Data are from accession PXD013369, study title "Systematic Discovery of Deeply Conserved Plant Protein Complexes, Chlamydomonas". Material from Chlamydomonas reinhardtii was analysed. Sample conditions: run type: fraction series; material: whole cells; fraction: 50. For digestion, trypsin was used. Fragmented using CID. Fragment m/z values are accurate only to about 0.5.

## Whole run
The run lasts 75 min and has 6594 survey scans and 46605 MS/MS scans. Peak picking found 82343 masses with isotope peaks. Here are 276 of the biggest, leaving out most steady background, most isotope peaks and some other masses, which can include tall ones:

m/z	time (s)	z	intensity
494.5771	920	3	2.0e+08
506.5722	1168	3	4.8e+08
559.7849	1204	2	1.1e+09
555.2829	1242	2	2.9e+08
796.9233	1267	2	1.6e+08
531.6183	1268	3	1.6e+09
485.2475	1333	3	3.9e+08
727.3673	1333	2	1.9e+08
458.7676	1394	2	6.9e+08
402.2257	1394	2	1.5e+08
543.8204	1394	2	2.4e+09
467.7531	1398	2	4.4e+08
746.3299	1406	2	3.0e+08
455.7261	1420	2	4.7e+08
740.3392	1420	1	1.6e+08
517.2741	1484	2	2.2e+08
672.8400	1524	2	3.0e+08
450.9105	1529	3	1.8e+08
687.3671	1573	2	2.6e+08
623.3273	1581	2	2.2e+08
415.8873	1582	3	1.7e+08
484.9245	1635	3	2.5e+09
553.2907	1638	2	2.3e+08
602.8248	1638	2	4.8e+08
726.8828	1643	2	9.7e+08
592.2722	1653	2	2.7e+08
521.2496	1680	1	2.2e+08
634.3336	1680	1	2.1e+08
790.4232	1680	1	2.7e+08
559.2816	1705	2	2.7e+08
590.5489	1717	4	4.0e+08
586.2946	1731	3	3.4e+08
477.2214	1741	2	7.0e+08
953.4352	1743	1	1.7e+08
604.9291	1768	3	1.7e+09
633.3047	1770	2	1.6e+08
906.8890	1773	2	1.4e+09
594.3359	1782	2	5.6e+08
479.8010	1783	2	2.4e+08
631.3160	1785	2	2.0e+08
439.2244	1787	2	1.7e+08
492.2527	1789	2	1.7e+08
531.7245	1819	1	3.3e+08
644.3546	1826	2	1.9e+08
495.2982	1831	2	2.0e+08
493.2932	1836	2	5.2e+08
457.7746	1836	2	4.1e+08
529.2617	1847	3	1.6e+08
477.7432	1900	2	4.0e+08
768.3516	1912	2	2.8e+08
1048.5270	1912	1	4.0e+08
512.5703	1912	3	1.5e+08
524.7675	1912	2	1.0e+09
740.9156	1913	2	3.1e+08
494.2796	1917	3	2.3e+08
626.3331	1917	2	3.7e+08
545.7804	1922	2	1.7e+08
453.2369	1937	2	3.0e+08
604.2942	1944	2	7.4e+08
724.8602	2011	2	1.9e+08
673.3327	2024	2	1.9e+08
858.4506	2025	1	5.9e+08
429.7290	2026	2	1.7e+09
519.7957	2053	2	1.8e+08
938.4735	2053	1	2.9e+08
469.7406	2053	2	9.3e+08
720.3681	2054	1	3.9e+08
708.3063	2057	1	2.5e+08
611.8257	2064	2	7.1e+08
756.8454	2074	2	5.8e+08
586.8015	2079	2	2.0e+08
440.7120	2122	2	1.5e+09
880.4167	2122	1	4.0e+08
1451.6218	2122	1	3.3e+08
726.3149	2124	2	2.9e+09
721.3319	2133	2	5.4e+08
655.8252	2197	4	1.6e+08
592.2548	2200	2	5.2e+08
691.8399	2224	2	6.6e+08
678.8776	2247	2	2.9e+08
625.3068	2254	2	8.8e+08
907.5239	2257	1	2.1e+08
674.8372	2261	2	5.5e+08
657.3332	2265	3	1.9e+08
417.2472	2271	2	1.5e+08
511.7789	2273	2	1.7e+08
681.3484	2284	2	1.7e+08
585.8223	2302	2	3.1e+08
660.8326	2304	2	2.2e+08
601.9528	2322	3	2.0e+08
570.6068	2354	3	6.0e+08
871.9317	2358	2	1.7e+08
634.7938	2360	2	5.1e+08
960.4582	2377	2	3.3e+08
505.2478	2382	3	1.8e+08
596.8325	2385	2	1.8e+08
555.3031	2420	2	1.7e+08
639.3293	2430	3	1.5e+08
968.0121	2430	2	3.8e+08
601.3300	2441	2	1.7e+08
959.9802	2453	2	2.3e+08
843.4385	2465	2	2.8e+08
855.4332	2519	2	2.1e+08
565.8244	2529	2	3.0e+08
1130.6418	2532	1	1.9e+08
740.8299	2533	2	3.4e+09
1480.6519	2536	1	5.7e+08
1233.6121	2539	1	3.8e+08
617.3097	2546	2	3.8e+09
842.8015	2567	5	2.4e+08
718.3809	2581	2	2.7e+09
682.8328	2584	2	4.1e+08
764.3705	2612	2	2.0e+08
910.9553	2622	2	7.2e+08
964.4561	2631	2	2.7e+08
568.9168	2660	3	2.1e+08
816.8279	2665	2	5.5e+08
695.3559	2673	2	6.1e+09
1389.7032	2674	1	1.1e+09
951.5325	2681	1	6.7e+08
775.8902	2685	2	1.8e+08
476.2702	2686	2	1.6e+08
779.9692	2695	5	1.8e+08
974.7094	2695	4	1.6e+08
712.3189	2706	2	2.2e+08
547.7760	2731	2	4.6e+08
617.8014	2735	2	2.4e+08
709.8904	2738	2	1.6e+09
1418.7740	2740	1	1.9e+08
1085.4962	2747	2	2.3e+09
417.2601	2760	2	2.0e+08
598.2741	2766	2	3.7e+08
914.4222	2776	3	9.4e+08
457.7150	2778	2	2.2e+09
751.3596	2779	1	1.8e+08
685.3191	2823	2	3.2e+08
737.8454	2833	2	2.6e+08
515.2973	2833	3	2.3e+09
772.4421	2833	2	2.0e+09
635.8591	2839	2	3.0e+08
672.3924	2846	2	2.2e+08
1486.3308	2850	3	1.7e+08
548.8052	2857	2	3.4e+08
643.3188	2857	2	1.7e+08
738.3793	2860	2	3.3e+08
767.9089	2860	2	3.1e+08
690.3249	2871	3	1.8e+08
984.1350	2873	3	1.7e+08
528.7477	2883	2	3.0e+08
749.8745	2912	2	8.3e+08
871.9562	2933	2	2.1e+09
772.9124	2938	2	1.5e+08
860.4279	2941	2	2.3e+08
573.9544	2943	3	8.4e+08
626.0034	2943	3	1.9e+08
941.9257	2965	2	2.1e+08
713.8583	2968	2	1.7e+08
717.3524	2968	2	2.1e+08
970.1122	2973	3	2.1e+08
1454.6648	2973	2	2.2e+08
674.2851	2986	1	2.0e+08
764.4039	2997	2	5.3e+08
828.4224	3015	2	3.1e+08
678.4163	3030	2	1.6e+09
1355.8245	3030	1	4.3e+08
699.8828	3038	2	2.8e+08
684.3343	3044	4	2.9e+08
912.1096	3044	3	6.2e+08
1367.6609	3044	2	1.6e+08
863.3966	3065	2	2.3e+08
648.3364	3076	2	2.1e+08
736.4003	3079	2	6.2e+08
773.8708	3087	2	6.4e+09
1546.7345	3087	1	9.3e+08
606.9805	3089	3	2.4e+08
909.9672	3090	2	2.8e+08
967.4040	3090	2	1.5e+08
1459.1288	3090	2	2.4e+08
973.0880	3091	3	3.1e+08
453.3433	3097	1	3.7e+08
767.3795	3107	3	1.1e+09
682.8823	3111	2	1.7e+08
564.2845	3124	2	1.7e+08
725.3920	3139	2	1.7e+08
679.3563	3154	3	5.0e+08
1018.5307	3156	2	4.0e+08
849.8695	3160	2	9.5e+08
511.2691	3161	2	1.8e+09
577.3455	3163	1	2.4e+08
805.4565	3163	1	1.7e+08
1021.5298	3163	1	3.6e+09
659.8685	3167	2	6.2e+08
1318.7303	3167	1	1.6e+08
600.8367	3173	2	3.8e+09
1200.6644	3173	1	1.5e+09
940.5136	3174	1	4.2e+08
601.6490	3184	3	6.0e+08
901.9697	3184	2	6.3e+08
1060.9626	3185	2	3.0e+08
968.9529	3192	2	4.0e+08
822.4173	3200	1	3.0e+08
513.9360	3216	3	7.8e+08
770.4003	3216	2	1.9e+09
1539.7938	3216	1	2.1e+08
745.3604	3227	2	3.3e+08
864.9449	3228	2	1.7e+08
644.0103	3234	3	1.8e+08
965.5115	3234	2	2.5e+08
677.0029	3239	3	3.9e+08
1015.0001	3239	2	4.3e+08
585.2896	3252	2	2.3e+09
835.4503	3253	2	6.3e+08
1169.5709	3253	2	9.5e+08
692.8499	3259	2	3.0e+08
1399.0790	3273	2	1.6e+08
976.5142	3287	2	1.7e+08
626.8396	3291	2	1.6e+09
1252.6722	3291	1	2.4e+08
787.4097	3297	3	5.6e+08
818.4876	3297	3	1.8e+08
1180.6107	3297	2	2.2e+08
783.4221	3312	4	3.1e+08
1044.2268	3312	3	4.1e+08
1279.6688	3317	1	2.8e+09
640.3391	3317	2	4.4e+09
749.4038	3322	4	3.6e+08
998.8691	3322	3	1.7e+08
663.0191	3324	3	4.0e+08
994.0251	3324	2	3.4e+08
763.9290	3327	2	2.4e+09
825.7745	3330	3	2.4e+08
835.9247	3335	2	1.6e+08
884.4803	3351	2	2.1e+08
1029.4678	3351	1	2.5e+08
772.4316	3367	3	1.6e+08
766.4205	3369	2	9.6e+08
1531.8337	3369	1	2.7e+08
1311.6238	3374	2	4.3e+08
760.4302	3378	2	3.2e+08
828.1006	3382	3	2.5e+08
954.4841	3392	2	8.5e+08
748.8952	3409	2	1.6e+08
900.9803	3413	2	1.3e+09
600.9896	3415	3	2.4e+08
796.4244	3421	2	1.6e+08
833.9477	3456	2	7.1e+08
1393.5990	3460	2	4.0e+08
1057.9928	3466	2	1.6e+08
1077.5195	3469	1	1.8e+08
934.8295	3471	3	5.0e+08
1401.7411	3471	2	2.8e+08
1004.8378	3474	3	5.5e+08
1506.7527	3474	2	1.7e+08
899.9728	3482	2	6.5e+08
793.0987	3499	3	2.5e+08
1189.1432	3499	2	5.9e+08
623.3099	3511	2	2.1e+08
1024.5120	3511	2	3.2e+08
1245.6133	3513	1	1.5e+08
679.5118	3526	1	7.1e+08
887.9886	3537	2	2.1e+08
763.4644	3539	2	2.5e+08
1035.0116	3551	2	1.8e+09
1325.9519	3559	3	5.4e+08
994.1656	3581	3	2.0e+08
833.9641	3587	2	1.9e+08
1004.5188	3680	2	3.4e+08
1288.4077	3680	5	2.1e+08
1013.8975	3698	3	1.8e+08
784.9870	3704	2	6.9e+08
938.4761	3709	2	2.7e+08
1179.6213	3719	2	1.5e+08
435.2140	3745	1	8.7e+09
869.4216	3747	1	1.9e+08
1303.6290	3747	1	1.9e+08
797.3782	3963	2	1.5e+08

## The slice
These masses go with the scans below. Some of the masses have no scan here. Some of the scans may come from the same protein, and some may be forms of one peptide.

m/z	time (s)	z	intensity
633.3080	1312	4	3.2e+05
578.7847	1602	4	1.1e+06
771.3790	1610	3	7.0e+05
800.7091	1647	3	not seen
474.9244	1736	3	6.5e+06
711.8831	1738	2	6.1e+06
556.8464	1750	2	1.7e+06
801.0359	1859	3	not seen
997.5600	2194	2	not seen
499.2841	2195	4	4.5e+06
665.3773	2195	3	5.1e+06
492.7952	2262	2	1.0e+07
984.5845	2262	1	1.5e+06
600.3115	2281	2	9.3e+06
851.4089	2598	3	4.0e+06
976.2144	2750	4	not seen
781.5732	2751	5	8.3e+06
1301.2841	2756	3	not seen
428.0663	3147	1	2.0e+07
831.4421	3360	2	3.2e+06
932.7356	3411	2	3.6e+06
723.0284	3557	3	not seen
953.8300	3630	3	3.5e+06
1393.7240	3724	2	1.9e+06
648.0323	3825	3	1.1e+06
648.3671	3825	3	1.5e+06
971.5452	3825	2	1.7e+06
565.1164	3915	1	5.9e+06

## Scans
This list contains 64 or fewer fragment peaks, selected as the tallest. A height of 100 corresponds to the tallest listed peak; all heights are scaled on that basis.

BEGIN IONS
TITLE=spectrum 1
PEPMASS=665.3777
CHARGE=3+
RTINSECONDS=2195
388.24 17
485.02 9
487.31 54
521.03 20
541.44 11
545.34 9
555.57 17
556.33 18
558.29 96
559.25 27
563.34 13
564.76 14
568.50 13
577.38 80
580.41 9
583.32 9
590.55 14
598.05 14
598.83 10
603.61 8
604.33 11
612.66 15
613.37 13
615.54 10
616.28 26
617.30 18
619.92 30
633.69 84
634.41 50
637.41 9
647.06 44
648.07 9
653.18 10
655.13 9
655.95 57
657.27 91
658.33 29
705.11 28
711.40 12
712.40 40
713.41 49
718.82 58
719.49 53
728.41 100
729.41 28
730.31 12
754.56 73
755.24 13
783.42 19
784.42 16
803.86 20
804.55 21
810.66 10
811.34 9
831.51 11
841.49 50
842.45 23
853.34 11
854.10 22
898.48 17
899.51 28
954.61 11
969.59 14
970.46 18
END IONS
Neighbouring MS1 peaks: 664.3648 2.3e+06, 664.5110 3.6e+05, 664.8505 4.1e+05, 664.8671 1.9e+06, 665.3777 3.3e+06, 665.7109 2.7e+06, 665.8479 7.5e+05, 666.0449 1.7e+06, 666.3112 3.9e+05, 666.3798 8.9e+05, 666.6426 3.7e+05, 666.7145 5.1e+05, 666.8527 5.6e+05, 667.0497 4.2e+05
Candidate: TGGRPNKEEALLAVAVVNR - 99%
Fragment annotation: 388.24 = y3+, 487.31 = y4+, 558.29 = y5+, 657.27 = y6+, 728.41 = y7+, 841.49 = y8+, 954.61 = y9+, 583.32 = b6+, 711.40 = b7+, 521.03 = b10++, 577.38 = b11++, 633.69 = b12++, 718.82 = b14++, 754.56 = b15++, 559.25 = y5+ isotope, 658.33 = y6+ isotope, 729.41 = y7+ isotope, 842.45 = y8+ isotope

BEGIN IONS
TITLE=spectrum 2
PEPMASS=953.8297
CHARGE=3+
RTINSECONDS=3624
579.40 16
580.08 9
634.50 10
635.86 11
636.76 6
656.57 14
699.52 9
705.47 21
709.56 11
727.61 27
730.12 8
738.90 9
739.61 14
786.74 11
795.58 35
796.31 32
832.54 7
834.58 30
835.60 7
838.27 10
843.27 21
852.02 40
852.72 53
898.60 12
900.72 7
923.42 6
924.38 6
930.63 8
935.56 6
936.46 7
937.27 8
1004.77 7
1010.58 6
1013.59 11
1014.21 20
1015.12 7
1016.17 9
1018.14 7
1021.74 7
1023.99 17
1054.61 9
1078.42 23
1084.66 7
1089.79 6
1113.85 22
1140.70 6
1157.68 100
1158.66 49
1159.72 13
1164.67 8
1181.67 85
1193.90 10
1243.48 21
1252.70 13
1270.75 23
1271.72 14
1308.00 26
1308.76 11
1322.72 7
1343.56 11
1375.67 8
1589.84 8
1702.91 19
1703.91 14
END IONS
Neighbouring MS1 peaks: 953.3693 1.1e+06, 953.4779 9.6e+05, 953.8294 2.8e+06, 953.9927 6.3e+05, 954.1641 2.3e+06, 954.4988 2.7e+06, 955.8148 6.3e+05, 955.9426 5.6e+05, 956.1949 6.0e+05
Candidate: GYLGYVLSHVGDSQILPLLEAC(cam)VEAR - 99%
Fragment annotation: 634.50 = y5+, 705.47 = y6+, 834.58 = y7+, 1157.68 = y10+, 579.40 = y10++, 1270.75 = y11+, 635.86 = y11++, 935.56 = y17++, 1089.79 = b10+, 738.90 = b14++, 1589.84 = b15+, 795.58 = b15++, 1702.91 = b16+, 852.02 = b16++, 900.72 = b17++, 1013.59 = b19++, 1078.42 = b20++, 1113.85 = b21++, 1193.90 = b22++, 1243.48 = b23++, 1308.00 = b24++, 1343.56 = b25++, 1140.70 = y10-NH3+, 1252.70 = y11-H2O+, 730.12 = b14-H2O++, 835.60 = y7+ isotope, 1158.66 = y10+ isotope, 1271.72 = y11+ isotope, 1703.91 = b16+ isotope

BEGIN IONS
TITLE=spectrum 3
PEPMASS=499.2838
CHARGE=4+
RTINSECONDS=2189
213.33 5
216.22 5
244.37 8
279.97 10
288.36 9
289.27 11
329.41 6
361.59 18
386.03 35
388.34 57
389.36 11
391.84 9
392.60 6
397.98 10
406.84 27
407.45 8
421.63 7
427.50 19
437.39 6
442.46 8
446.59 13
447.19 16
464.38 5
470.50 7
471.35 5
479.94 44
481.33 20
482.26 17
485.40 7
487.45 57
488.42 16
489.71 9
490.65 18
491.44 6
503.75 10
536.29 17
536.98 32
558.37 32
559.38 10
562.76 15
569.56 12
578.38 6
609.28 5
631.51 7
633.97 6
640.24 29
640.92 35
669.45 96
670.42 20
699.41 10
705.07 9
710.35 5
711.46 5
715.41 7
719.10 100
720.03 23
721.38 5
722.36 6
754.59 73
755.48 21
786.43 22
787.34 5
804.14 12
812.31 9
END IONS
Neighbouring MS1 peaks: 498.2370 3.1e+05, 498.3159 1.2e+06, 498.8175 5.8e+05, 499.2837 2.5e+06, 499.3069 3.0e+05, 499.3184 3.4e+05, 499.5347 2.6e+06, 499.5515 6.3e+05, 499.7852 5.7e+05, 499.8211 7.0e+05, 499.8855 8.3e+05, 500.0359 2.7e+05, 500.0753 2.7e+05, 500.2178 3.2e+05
The same neutral mass as scan 1, in a different charge state and at about the same time. The peaks in common include scan 1's b14++, b15++, y3+, y4+ and y5+.
Candidate: TGGRPNKEEALLAVAVVNR - 99%
Fragment annotation: 289.27 = y2+, 388.34 = y3+, 487.45 = y4+, 244.37 = y4++, 558.37 = y5+, 279.97 = y5++, 329.41 = y6++, 812.31 = y15++, 216.22 = b3+, 485.40 = b9++, 669.45 = b13++, 719.10 = b14++, 479.94 = b14+++, 754.59 = b15++, 804.14 = b16++, 389.36 = y3+ isotope, 488.42 = y4+ isotope, 559.38 = y5+ isotope

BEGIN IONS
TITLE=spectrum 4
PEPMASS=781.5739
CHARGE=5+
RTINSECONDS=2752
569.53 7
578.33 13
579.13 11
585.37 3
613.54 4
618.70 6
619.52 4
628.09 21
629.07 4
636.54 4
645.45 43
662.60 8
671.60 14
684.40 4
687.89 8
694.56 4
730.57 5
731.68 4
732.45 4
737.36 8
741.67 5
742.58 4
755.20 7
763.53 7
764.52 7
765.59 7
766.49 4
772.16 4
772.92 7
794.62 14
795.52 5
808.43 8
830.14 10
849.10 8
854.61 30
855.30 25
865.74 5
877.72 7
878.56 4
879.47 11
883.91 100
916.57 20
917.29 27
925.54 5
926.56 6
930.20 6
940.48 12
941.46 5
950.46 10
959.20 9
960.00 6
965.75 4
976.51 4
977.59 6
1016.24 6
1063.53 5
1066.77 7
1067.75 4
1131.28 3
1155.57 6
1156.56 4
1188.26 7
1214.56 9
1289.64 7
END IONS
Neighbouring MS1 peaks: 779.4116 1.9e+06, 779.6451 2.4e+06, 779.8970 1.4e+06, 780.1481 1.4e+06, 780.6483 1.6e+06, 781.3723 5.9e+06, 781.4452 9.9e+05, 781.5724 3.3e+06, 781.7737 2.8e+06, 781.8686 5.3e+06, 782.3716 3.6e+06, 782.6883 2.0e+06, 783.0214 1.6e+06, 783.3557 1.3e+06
Candidate: WLHFTPSASGAVSWNETTAEAAGAADDSSHSTVSKPTK isolated at M+2 - 90%
Fragment annotation: 794.62 = y16++, 830.14 = y17++, 1188.26 = y24++, 854.61 = y25+++, 916.57 = y27+++, 959.20 = y29+++, 940.48 = b8+, 1155.57 = b11+, 578.33 = b11++, 628.09 = b12++, 671.60 = b13++, 941.46 = b8+ isotope, 1156.56 = b11+ isotope

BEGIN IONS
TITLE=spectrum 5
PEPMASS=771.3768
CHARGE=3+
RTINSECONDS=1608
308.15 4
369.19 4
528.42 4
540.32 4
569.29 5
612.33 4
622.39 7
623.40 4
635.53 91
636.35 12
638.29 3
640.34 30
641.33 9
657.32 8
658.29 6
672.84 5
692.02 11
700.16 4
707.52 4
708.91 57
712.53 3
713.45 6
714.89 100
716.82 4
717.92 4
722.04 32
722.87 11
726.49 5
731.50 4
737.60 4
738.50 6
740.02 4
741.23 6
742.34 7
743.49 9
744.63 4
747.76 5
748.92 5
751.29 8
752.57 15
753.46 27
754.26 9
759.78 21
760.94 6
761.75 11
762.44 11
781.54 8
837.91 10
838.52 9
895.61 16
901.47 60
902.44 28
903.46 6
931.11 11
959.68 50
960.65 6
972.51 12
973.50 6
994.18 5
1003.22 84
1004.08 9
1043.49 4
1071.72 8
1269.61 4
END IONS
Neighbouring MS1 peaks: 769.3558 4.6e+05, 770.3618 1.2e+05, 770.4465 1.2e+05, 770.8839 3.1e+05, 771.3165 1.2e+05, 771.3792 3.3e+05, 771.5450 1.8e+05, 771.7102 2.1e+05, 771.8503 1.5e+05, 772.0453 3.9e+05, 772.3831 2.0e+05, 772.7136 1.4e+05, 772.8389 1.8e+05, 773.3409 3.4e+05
Candidate: AVHSGADLSASASAAGNRIPGSC(cam)R - 90%
Fragment annotation: 781.54 = y16++, 837.91 = y17++, 895.61 = y18++, 931.11 = y19++, 1003.22 = y21++, 1071.72 = y22++, 714.89 = y22+++, 308.15 = b3+, 638.29 = b7+, 751.29 = b8+, 959.68 = y20++ or y8+

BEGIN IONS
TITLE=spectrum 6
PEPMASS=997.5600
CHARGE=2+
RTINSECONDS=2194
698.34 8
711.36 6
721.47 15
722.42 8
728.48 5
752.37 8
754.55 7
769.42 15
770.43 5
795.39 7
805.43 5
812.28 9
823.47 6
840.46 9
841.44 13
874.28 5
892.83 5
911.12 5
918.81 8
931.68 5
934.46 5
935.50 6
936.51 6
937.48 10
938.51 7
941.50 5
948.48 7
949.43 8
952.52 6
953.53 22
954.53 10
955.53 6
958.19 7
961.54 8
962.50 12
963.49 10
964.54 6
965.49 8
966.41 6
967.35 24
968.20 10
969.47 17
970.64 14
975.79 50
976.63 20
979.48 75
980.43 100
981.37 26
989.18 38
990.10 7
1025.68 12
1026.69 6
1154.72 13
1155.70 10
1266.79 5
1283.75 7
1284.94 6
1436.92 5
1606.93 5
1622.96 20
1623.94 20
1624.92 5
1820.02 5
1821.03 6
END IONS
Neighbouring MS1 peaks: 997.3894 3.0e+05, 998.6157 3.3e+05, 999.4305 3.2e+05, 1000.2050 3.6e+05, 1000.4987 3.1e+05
Candidate: TGGRPNKEEALLAVAVVNR - 99%
Fragment annotation: 728.48 = y7+, 841.44 = y8+, 1025.68 = y10+, 1154.72 = y11+, 1283.75 = y12+, 1622.96 = y15+, 812.28 = y15++, 840.46 = b8+, 969.47 = b9+, 1436.92 = b14+, 1606.93 = b16+, 1820.02 = b18+, 823.47 = b8-NH3+, 952.52 = b9-NH3+, 941.50 = a9+, 1026.69 = y10+ isotope, 1155.70 = y11+ isotope, 1284.94 = y12+ isotope, 1623.94 = y15+ isotope, 1821.03 = b18+ isotope

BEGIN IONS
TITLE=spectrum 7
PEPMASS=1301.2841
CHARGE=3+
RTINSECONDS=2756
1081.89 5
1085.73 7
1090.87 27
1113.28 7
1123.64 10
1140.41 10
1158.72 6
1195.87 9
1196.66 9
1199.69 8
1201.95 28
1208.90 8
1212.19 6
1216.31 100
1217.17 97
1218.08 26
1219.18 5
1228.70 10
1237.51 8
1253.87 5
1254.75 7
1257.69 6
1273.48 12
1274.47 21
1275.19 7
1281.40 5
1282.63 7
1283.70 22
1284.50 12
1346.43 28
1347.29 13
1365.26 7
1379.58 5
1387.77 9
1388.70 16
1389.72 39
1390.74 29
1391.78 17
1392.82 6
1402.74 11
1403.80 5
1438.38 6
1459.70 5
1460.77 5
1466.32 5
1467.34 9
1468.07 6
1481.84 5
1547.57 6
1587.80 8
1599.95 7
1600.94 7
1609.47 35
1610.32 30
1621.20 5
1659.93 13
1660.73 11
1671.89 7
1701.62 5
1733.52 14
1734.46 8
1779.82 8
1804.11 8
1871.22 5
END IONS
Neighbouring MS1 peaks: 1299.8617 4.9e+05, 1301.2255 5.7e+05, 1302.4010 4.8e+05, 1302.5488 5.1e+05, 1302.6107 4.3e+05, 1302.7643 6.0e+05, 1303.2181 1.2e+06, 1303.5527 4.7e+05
Candidate: WLHFTPSASGAVSWNETTAEAAGAADDSSHSTVSKPTK - 90%
Fragment annotation: 1273.48 = y12+, 1388.70 = y13+, 1587.80 = y16+, 1438.38 = y29++, 1481.84 = y30++, 1609.47 = y33++, 1659.93 = y34++, 1733.52 = y35++, 1201.95 = y36+++, 1254.75 = b12+, 1257.69 = b25++, 1671.89 = b33++

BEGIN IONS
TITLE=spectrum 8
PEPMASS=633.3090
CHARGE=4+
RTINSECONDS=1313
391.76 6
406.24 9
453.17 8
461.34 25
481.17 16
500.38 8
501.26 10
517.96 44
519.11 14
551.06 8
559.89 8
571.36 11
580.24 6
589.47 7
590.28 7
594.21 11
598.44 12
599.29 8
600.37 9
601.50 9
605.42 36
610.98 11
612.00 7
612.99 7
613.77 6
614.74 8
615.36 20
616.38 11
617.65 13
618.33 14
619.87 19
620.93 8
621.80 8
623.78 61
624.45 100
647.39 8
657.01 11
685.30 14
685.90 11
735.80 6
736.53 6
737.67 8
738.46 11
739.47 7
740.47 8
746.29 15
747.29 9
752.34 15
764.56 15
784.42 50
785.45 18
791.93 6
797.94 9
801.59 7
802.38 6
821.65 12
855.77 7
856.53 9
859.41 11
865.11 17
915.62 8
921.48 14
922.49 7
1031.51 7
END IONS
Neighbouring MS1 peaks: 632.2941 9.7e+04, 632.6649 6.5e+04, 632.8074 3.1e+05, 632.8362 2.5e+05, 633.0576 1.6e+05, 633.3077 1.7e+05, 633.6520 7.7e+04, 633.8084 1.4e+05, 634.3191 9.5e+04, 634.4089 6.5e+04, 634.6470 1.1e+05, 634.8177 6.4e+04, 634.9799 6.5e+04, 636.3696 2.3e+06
Candidate: HHADHTTSNGTGPSPAALLAEC(cam)RK isolated at M+2 - 99%
Fragment annotation: 1031.51 = y9+, 657.01 = y12++, 685.30 = y13++, 735.80 = y14++, 764.56 = y15++, 821.65 = y16++, 865.11 = y17++, 915.62 = y18++, 610.98 = y18+++, 752.34 = y22+++, 797.94 = y23+++, 461.34 = b4+, 598.44 = b5+, 501.26 = b9++, 740.47 = b15-H2O++

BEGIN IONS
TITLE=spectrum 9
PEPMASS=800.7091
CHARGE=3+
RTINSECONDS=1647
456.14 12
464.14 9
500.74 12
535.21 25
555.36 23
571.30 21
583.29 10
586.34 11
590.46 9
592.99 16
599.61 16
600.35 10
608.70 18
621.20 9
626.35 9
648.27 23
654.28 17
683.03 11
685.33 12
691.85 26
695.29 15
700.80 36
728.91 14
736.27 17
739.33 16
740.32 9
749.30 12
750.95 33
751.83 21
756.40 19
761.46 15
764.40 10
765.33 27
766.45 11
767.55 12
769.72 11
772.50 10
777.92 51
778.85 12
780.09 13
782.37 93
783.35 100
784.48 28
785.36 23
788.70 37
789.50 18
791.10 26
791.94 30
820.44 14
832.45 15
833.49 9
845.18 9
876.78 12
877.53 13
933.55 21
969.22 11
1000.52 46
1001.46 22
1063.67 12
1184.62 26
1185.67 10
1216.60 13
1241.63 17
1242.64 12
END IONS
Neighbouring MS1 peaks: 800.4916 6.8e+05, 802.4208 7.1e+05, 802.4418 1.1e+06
Candidate: HHADHTTSNGTGPSPAALLAEC(cam)R - 99%
Fragment annotation: 464.14 = y3+, 535.21 = y4+, 648.27 = y5+, 761.46 = y6+, 832.45 = y7+, 1000.52 = y9+, 1184.62 = y11+, 592.99 = y11++, 1241.63 = y12+, 1063.67 = y21++, 608.70 = b12++, 820.44 = b17++, 933.55 = b19++, 969.22 = b20++, 791.94 = y16-H2O++, 782.37 = b7-H2O+, 700.80 = b14++ or y14++, 833.49 = y7+ isotope, 1185.67 = y11+ isotope, 1242.64 = y12+ isotope

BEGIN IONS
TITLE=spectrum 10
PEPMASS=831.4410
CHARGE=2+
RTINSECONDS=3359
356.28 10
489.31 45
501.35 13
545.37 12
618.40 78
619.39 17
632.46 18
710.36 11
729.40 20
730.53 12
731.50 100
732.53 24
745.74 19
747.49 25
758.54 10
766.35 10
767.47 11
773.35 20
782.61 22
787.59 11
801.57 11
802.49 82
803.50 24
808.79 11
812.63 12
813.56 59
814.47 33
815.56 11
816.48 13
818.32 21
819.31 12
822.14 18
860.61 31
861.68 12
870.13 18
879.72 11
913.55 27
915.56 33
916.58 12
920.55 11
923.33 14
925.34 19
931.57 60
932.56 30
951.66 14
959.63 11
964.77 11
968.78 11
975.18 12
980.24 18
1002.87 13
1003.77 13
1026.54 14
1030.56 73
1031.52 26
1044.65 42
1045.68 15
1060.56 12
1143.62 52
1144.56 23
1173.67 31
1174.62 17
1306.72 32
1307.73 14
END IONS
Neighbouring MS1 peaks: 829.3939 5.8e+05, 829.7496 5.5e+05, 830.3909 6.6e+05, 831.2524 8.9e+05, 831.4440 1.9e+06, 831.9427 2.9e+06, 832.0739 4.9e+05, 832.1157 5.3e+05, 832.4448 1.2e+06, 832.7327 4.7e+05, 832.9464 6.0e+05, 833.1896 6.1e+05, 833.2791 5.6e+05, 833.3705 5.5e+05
Candidate: ELLYLDLALEDQAR - 99%
Fragment annotation: 489.31 = y4+, 618.40 = y5+, 731.50 = y6+, 802.49 = y7+, 915.56 = y8+, 1030.56 = y9+, 1143.62 = y10+, 1306.72 = y11+, 356.28 = b3+, 632.46 = b5+, 747.49 = b6+, 860.61 = b7+, 931.57 = b8+, 1044.65 = b9+, 1173.67 = b10+, 501.35 = b4-H2O+, 729.40 = b6-H2O+, 913.55 = b8-H2O+, 619.39 = y5+ isotope, 730.53 = b6-H2O+ isotope, 732.53 = y6+ isotope, 803.50 = y7+ isotope, 861.68 = b7+ isotope, 916.58 = y8+ isotope, 932.56 = b8+ isotope, 1031.52 = y9+ isotope, 1045.68 = b9+ isotope, 1144.56 = y10+ isotope, 1174.62 = b10+ isotope, 1307.73 = y11+ isotope

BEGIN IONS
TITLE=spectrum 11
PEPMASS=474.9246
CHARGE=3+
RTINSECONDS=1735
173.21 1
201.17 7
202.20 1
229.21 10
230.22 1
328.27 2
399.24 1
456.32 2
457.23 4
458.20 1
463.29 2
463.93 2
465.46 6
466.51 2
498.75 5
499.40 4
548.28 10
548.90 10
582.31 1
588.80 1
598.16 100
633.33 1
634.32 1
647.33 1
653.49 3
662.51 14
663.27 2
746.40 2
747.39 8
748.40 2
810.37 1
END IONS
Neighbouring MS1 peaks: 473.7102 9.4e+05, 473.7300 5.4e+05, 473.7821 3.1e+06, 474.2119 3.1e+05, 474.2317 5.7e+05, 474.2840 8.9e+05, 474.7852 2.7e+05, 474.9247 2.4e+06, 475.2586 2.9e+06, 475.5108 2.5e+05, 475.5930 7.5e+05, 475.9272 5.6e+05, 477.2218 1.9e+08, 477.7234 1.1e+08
Candidate: VEVVAGLHEVQDK - 90%
Fragment annotation: 463.29 = y8++, 498.75 = y9++, 548.28 = y10++, 598.16 = y11++, 662.51 = y12++, 229.21 = b2+, 328.27 = b3+, 653.49 = y12-H2O++, 201.17 = a2+

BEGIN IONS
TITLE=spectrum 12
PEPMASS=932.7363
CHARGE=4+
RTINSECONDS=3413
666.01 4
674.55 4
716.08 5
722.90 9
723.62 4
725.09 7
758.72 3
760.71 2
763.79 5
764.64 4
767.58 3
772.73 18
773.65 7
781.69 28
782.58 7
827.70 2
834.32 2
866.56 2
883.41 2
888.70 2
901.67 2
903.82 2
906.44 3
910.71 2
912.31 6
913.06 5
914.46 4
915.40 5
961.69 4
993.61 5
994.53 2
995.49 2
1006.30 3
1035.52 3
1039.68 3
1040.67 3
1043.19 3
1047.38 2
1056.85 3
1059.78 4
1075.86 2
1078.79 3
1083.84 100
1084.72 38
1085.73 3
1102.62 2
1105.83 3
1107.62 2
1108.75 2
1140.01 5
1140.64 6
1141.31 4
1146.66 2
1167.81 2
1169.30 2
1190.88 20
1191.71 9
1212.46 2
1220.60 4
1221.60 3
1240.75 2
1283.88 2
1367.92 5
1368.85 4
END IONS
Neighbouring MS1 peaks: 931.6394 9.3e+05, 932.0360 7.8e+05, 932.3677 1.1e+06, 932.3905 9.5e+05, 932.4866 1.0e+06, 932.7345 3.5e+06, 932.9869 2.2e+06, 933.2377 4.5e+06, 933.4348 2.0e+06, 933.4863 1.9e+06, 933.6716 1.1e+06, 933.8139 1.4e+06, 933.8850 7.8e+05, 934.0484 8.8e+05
Candidate: GRLPDNINLPASVTLPFGC(cam)FEQALELKENQDIK isolated at M+1 - 80%; alternatively other - 20%
Fragment annotation: 1083.84 = y18++, 722.90 = y18+++, 1190.88 = y20++, 993.61 = b9+, 781.69 = b15++, 772.73 = b15-H2O++, 994.53 = b9+ isotope

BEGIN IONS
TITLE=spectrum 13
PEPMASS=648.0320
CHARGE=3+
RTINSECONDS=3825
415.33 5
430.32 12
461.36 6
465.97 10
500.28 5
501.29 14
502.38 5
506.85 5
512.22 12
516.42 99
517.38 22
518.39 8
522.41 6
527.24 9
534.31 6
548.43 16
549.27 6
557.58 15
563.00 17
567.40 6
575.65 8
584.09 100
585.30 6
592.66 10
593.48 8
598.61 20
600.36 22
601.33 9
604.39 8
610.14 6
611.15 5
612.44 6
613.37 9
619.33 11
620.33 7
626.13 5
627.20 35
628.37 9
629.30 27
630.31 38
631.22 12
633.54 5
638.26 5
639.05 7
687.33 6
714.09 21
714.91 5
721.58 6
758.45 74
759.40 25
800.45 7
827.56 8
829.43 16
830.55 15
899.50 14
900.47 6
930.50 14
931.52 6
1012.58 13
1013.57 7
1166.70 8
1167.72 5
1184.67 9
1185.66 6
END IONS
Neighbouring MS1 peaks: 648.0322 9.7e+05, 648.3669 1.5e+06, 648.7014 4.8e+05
Candidate: GGPAFAVSLVITAIEPMLR - 99%
Fragment annotation: 516.42 = y4+, 758.45 = y6+, 829.43 = y7+, 415.33 = y7++, 930.50 = y8+, 465.97 = y8++, 522.41 = y9++, 721.58 = y13++, 430.32 = b5+, 501.29 = b6+, 600.36 = b7+, 687.33 = b8+, 800.45 = b9+, 899.50 = b10+, 1012.58 = b11+, 506.85 = b11++, 557.58 = b12++, 1184.67 = b13+, 714.09 = b15++, 563.00 = y10-H2O++, 548.43 = b12-H2O++, 1166.70 = b13-H2O+, 584.09 = b13-H2O++, 502.38 = b6+ isotope, 517.38 = y4+ isotope, 601.33 = b7+ isotope, 759.40 = y6+ isotope, 900.47 = b10+ isotope, 931.52 = y8+ isotope, 1013.57 = b11+ isotope, 1167.72 = b13-H2O+ isotope, 1185.66 = b13+ isotope

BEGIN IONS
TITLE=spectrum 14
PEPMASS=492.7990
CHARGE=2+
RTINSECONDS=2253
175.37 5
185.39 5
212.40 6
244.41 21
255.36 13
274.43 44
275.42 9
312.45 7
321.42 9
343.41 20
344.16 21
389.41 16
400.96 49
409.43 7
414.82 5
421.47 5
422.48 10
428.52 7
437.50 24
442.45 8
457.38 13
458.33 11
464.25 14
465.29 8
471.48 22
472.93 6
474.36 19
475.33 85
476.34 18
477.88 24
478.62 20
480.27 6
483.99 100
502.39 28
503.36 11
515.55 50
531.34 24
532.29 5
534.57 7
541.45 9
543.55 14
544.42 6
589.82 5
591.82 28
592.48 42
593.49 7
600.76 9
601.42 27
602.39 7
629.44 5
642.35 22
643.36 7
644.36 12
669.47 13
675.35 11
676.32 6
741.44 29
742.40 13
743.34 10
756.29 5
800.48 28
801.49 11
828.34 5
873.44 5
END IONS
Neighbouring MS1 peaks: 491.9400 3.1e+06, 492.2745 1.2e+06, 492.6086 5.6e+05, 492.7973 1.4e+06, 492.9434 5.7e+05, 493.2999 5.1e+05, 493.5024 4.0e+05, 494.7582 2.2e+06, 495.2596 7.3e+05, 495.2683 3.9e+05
Candidate: LAMQVVVPK - 99%
Fragment annotation: 244.41 = y2+, 343.41 = y3+, 442.45 = y4+, 541.45 = y5+, 669.47 = y6+, 800.48 = y7+, 400.96 = y7++, 185.39 = b2+, 543.55 = b5+, 642.35 = b6+, 741.44 = b7+, 483.99 = parent-H2O++, 544.42 = b5+ isotope, 643.36 = b6+ isotope, 742.40 = b7+ isotope, 801.49 = y7+ isotope

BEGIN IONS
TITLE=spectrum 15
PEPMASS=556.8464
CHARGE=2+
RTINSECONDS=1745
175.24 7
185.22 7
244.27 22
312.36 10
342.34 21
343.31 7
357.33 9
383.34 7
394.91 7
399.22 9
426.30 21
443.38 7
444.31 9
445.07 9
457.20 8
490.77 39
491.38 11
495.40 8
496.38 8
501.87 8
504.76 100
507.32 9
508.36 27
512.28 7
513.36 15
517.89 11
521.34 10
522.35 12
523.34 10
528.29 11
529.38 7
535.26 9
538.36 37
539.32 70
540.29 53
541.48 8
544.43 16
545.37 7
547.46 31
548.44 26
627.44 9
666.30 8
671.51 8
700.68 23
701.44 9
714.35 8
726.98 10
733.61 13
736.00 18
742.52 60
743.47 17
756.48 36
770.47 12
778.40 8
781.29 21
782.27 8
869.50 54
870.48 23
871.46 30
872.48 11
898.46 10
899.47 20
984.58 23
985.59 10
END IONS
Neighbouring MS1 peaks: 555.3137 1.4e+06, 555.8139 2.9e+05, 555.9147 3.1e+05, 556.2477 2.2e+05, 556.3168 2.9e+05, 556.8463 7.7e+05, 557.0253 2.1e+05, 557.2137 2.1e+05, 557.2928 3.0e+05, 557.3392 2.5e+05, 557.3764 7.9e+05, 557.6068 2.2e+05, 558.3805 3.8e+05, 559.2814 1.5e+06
Compared with scan 14, the neutral mass is about 128.09 Da heavier. Shared peaks include that scan's y2+. Moved by the same mass: that scan's b5+ to 671.51 (b6+ here), b6+ to 770.47 (b7+ here), b7+ to 869.50 (b8+ here).
Candidate: KLAMQVVVPK - 99%
Fragment annotation: 244.27 = y2+, 871.46 = y8+, 984.58 = y9+, 444.31 = b4+, 671.51 = b6+, 770.47 = b7+, 869.50 = b8+, 426.30 = b4-H2O+, 547.46 = parent-H2O++, 870.48 = b8+ isotope, 872.48 = y8+ isotope, 985.59 = y9+ isotope

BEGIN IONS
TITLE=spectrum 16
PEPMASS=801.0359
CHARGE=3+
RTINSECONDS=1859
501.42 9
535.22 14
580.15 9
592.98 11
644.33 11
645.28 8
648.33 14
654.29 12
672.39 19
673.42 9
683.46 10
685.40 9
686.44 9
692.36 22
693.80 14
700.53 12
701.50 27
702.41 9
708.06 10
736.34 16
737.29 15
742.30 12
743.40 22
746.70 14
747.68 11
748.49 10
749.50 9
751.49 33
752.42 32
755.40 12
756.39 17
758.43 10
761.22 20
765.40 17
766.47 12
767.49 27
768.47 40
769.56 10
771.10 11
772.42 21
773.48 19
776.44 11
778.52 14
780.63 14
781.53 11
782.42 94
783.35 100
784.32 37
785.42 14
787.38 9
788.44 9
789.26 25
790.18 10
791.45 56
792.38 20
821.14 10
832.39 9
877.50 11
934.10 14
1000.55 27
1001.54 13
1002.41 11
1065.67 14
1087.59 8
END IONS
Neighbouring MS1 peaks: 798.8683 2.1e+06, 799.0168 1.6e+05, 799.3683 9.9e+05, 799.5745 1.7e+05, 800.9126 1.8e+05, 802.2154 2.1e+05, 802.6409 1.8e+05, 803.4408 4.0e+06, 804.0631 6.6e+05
Relative to scan 9, this peptide measures about 0.98 Da heavier. Shared peaks include scan 9's y4+, y5+, y6+, y7+, y9+ and y11++.
Candidate: HHADHTTSN(deam)GTGPSPAALLAEC(cam)R - 75%; alternatively other - 25%
Fragment annotation: 535.22 = y4+, 648.33 = y5+, 761.22 = y6+, 832.39 = y7+, 1000.55 = y9+, 1087.59 = y10+, 592.98 = y11++, 700.53 = y14++, 701.50 = b14++, 821.14 = b17++, 877.50 = b18++, 934.10 = b19++, 782.42 = b7-H2O+, 1001.54 = y9+ isotope

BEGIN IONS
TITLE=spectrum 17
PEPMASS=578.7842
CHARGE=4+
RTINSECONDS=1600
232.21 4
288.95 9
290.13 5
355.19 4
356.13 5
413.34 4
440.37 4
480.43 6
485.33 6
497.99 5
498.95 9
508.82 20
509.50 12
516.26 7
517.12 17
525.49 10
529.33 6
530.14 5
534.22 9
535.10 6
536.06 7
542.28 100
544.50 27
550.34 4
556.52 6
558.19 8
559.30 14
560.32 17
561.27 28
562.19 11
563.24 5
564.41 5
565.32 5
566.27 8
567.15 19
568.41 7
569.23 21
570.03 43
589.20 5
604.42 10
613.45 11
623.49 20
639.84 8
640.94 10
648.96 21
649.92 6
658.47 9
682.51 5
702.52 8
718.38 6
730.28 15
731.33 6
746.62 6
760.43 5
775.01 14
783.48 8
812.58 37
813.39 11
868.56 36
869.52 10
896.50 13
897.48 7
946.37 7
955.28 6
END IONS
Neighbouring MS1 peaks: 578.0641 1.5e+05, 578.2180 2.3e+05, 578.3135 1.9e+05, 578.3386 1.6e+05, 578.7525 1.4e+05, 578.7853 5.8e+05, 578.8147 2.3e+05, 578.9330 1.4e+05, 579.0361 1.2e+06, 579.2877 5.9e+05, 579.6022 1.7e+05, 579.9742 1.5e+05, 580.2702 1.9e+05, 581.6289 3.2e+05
Candidate: AVHSGADLSASASAAGNRIPGSC(cam)R - 90%
Fragment annotation: 288.95 = y5++, 508.82 = y9++, 544.50 = y10++, 623.49 = y12++, 702.52 = y14++, 498.95 = b11++, 534.22 = b12++, 613.45 = b14++, 648.96 = b15++, 812.58 = b18++, 542.28 = b18+++, 868.56 = b19++, 558.19 = y5-H2O+, 525.49 = b12-H2O++, 604.42 = b14-H2O++, 559.30 = y17+++ or y5-NH3+

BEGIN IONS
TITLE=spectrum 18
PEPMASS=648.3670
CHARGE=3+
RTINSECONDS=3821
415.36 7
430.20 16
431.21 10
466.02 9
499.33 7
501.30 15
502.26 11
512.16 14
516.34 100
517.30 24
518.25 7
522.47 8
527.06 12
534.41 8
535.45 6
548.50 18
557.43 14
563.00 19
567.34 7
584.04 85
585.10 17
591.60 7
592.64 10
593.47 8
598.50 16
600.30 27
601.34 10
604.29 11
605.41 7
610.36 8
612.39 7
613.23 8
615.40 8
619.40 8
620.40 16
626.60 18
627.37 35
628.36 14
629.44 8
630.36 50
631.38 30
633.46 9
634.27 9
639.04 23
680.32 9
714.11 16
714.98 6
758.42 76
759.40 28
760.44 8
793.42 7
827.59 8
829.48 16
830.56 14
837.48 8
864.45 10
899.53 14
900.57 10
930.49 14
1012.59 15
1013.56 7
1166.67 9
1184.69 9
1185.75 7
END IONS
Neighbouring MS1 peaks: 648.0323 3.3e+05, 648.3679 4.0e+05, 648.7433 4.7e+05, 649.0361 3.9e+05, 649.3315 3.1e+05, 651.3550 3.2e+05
Candidate: GGPAFAVSLVITAIEPMLR isolated at M+1 - 99%
Fragment annotation: 516.34 = y4+, 758.42 = y6+, 829.48 = y7+, 415.36 = y7++, 930.49 = y8+, 522.47 = y9++, 430.20 = b5+, 501.30 = b6+, 600.30 = b7+, 899.53 = b10+, 1012.59 = b11+, 557.43 = b12++, 1184.69 = b13+, 714.11 = b15++, 499.33 = y4-NH3+, 627.37 = y5-H2O+, 563.00 = y10-H2O++, 619.40 = y11-H2O++, 548.50 = b12-H2O++, 1166.67 = b13-H2O+, 584.04 = b13-H2O++, 517.30 = y4+ isotope, 601.34 = b7+ isotope, 759.40 = y6+ isotope, 900.57 = b10+ isotope, 1013.56 = b11+ isotope, 1185.75 = b13+ isotope

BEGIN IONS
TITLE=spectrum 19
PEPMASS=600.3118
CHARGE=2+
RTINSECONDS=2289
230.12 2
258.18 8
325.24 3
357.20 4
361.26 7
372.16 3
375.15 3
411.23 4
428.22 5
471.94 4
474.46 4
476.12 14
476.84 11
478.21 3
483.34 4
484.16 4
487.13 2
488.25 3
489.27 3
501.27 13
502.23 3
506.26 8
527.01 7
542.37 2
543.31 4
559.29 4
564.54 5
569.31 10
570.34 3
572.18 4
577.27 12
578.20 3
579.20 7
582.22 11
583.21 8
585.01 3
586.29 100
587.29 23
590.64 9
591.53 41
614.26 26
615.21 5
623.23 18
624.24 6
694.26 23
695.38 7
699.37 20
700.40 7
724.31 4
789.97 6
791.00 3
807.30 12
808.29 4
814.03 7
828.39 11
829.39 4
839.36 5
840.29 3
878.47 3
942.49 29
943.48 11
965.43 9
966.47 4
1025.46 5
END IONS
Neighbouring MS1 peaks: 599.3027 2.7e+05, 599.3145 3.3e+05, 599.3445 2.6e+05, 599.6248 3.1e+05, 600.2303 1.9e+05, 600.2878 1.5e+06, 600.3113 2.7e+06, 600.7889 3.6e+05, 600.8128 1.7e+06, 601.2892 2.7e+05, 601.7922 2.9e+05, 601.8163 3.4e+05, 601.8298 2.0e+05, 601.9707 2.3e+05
Candidate: AWNELPQSVR - 99%
Fragment annotation: 361.26 = y3+, 489.27 = y4+, 586.29 = y5+, 699.37 = y6+, 828.39 = y7+, 942.49 = y8+, 258.18 = b2+, 372.16 = b3+, 501.27 = b4+, 614.26 = b5+, 839.36 = b7+, 1025.46 = b9+, 569.31 = y5-NH3+, 484.16 = b4-NH3+, 694.26 = b6-NH3+, 230.12 = a2+, 591.53 = parent-H2O++, 502.23 = b4+ isotope, 570.34 = y5-NH3+ isotope, 587.29 = y5+ isotope, 615.21 = b5+ isotope, 695.38 = b6-NH3+ isotope, 700.40 = y6+ isotope, 829.39 = y7+ isotope, 840.29 = b7+ isotope, 943.48 = y8+ isotope

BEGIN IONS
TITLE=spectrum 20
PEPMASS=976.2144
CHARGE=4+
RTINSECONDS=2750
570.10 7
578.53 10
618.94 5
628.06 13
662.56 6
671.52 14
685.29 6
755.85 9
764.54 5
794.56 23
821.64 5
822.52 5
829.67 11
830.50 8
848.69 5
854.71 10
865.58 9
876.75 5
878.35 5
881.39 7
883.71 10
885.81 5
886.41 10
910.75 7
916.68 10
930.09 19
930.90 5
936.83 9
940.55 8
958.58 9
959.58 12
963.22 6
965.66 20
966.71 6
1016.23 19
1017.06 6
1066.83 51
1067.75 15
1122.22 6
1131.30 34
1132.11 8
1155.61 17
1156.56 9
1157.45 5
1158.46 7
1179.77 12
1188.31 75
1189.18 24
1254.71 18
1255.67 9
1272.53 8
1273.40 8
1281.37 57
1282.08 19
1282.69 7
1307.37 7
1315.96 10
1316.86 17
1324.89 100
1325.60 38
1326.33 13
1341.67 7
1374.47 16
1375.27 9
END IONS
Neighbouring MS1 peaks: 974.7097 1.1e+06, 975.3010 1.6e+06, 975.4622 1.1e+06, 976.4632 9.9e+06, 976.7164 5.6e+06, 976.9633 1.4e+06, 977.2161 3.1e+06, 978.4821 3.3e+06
Candidate: WLHFTPSASGAVSWNETTAEAAGAADDSSHSTVSKPTK - 90%
Fragment annotation: 794.56 = y16++, 865.58 = y18++, 930.09 = y19++, 965.66 = y20++, 1016.23 = y21++, 1066.83 = y22++, 1131.30 = y23++, 1188.31 = y24++, 1281.37 = y25++, 854.71 = y25+++, 1324.89 = y26++, 883.71 = y26+++, 1374.47 = y27++, 916.68 = y27+++, 685.29 = b5+, 940.55 = b8+, 1155.61 = b11+, 578.53 = b11++, 1254.71 = b12+, 628.06 = b12++, 1341.67 = b13+, 671.52 = b13++, 1156.56 = b11+ isotope, 1255.67 = b12+ isotope

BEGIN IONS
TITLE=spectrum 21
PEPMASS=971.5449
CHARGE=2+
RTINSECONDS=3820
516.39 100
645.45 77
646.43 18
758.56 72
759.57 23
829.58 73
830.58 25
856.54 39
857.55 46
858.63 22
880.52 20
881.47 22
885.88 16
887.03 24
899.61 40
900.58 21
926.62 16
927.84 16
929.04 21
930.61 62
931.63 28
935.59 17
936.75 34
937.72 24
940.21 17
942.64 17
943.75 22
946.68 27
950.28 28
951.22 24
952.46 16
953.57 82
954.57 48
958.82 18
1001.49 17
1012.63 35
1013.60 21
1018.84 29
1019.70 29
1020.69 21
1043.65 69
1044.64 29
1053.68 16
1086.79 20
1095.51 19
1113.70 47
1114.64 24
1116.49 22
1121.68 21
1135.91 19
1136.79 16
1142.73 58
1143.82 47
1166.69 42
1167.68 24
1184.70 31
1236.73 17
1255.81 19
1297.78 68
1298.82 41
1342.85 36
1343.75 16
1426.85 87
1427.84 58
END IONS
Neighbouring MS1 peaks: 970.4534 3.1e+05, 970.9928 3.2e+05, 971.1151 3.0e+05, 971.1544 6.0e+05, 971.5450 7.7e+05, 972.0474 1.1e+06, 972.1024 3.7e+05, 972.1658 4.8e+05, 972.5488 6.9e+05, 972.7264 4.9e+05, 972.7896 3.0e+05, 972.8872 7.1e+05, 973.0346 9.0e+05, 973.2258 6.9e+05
The same neutral mass as scan 13, in a different charge state and at about the same time. Shared peaks include that scan's b10+, b11+, b13+, y4+, y6+, y7+ and y8+.
Candidate: GGPAFAVSLVITAIEPMLR - 99%
Fragment annotation: 516.39 = y4+, 645.45 = y5+, 758.56 = y6+, 829.58 = y7+, 930.61 = y8+, 1043.65 = y9+, 1142.73 = y10+, 1255.81 = y11+, 1342.85 = y12+, 899.61 = b10+, 1012.63 = b11+, 1113.70 = b12+, 1184.70 = b13+, 1297.78 = b14+, 1426.85 = b15+, 881.47 = b10-H2O+, 1166.69 = b13-H2O+, 646.43 = y5+ isotope, 759.57 = y6+ isotope, 900.58 = b10+ isotope, 931.63 = y8+ isotope, 1013.60 = b11+ isotope, 1044.64 = y9+ isotope, 1114.64 = b12+ isotope, 1143.82 = y10+ isotope, 1167.68 = b13-H2O+ isotope, 1298.82 = b14+ isotope, 1343.75 = y12+ isotope, 1427.84 = b15+ isotope

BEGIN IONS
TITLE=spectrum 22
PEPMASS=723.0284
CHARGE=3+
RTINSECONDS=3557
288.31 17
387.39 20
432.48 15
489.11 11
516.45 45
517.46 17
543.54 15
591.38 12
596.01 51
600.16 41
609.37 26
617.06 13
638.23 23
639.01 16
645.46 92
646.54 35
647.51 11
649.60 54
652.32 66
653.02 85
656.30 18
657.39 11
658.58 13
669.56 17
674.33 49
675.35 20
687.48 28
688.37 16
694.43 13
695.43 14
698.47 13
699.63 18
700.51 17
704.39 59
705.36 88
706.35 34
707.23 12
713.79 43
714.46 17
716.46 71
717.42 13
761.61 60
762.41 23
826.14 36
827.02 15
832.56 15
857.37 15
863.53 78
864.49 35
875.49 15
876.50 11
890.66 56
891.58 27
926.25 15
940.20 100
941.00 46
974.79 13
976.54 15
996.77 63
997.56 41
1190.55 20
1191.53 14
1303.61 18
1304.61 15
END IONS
Candidate: AFGVEHWAYELFAEEVIR isolated at M+1 - 99%
Fragment annotation: 288.31 = y2+, 387.39 = y3+, 516.45 = y4+, 645.46 = y5+, 716.46 = y6+, 863.53 = y7+, 432.48 = y7++, 976.54 = y8+, 489.11 = y8++, 974.79 = y16++, 1190.55 = b10+, 596.01 = b10++, 1303.61 = b11+, 652.32 = b11++, 761.61 = b13++, 826.14 = b14++, 890.66 = b15++, 940.20 = b16++, 996.77 = b17++, 698.47 = y6-H2O+, 517.46 = y4+ isotope, 646.54 = y5+ isotope, 717.42 = y6+ isotope, 864.49 = y7+ isotope, 1191.53 = b10+ isotope, 1304.61 = b11+ isotope

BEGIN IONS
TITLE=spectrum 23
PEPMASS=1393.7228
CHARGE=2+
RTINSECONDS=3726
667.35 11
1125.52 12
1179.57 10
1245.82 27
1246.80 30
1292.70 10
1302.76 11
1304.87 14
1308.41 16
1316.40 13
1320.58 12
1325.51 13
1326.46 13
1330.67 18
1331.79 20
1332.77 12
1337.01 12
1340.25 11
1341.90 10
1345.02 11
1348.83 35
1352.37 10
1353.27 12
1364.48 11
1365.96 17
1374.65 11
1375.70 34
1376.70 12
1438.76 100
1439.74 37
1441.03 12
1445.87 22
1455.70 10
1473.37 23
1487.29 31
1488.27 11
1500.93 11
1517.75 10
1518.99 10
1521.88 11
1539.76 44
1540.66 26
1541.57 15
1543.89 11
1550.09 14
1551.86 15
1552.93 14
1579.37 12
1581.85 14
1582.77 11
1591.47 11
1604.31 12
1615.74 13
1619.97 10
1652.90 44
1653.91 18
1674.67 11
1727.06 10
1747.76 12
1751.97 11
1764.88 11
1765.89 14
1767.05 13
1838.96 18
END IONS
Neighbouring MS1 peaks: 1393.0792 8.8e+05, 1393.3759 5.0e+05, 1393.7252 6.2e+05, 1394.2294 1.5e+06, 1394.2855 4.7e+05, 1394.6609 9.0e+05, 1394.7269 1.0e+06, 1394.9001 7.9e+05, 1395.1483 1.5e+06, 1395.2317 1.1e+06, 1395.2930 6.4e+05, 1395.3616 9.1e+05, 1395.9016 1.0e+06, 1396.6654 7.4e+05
Candidate: LPDNINLPASVTLPFGC(cam)FEQALELK - 90%
Fragment annotation: 1438.76 = y12+, 1551.86 = y13+, 1652.90 = y14+, 1751.97 = y15+, 1838.96 = y16+, 667.35 = b6+, 1348.83 = b13+, 1445.87 = b14+, 1331.79 = b13-NH3+, 1332.77 = b13-NH3+ isotope, 1439.74 = y12+ isotope, 1552.93 = y13+ isotope, 1653.91 = y14+ isotope

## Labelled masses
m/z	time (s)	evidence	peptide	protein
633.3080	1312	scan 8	HHADHTTSNGTGPSPAALLAEC(cam)RK isolated at M+2	Uncharacterized protein (A0A2K3DIY0)
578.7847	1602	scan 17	AVHSGADLSASASAAGNRIPGSC(cam)R	Uncharacterized protein (A0A2K3DIY0)
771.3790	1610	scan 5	AVHSGADLSASASAAGNRIPGSC(cam)R	Uncharacterized protein (A0A2K3DIY0)
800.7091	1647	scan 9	HHADHTTSNGTGPSPAALLAEC(cam)R	Uncharacterized protein (A0A2K3DIY0)
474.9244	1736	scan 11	VEVVAGLHEVQDK	Uncharacterized protein (A0A2K3DIY0)
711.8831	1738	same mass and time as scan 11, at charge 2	VEVVAGLHEVQDK	Uncharacterized protein (A0A2K3DIY0)
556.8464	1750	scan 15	KLAMQVVVPK	Uncharacterized protein (A0A2K3DIY0)
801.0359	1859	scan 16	HHADHTTSN(deam)GTGPSPAALLAEC(cam)R (uncertain)	Uncharacterized protein (A0A2K3DIY0), if the peptide is right
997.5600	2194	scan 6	TGGRPNKEEALLAVAVVNR	Uncharacterized protein (A0A2K3DIY0)
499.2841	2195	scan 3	TGGRPNKEEALLAVAVVNR	Uncharacterized protein (A0A2K3DIY0)
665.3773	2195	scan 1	TGGRPNKEEALLAVAVVNR	Uncharacterized protein (A0A2K3DIY0)
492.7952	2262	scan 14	LAMQVVVPK	Uncharacterized protein (A0A2K3DIY0)
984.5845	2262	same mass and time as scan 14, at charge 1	LAMQVVVPK	Uncharacterized protein (A0A2K3DIY0)
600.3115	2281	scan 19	AWNELPQSVR	Uncharacterized protein (A0A2K3DIY0)
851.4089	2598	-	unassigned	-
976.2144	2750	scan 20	WLHFTPSASGAVSWNETTAEAAGAADDSSHSTVSKPTK	Uncharacterized protein (A0A2K3DIY0)
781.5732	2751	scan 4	WLHFTPSASGAVSWNETTAEAAGAADDSSHSTVSKPTK isolated at M+2	Uncharacterized protein (A0A2K3DIY0)
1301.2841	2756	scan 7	WLHFTPSASGAVSWNETTAEAAGAADDSSHSTVSKPTK	Uncharacterized protein (A0A2K3DIY0)
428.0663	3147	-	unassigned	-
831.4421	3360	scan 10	ELLYLDLALEDQAR	Uncharacterized protein (A0A2K3DIY0)
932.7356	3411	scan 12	GRLPDNINLPASVTLPFGC(cam)FEQALELKENQDIK isolated at M+1 (uncertain)	Uncharacterized protein (A0A2K3DIY0), if the peptide is right
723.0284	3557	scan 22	AFGVEHWAYELFAEEVIR isolated at M+1	Uncharacterized protein (A0A2K3DIY0)
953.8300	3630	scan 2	GYLGYVLSHVGDSQILPLLEAC(cam)VEAR	Uncharacterized protein (A0A2K3DIY0)
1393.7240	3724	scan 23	LPDNINLPASVTLPFGC(cam)FEQALELK	Uncharacterized protein (A0A2K3DIY0)
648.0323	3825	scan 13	GGPAFAVSLVITAIEPMLR	Uncharacterized protein (A0A2K3DIY0)
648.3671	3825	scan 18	GGPAFAVSLVITAIEPMLR isolated at M+1	Uncharacterized protein (A0A2K3DIY0)
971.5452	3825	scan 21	GGPAFAVSLVITAIEPMLR	Uncharacterized protein (A0A2K3DIY0)
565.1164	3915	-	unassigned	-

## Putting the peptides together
- Scans 1, 2, 3, 4, 5, 6, 7, 8, 9, 10, 11, 13, 14, 15, 17, 18, 19, 20, 21, 22 and 23: 14 peptides of Uncharacterized protein (CHLRE_07g319300v5, A0A2K3DIY0). These scans cover residues 829-878, 892-905, 946-974, 1000-1036, 1056-1068, 1136-1173, 1212-1236 and 1258-1290 of its 1522 residues. Scans 12 and 16 may belong here too.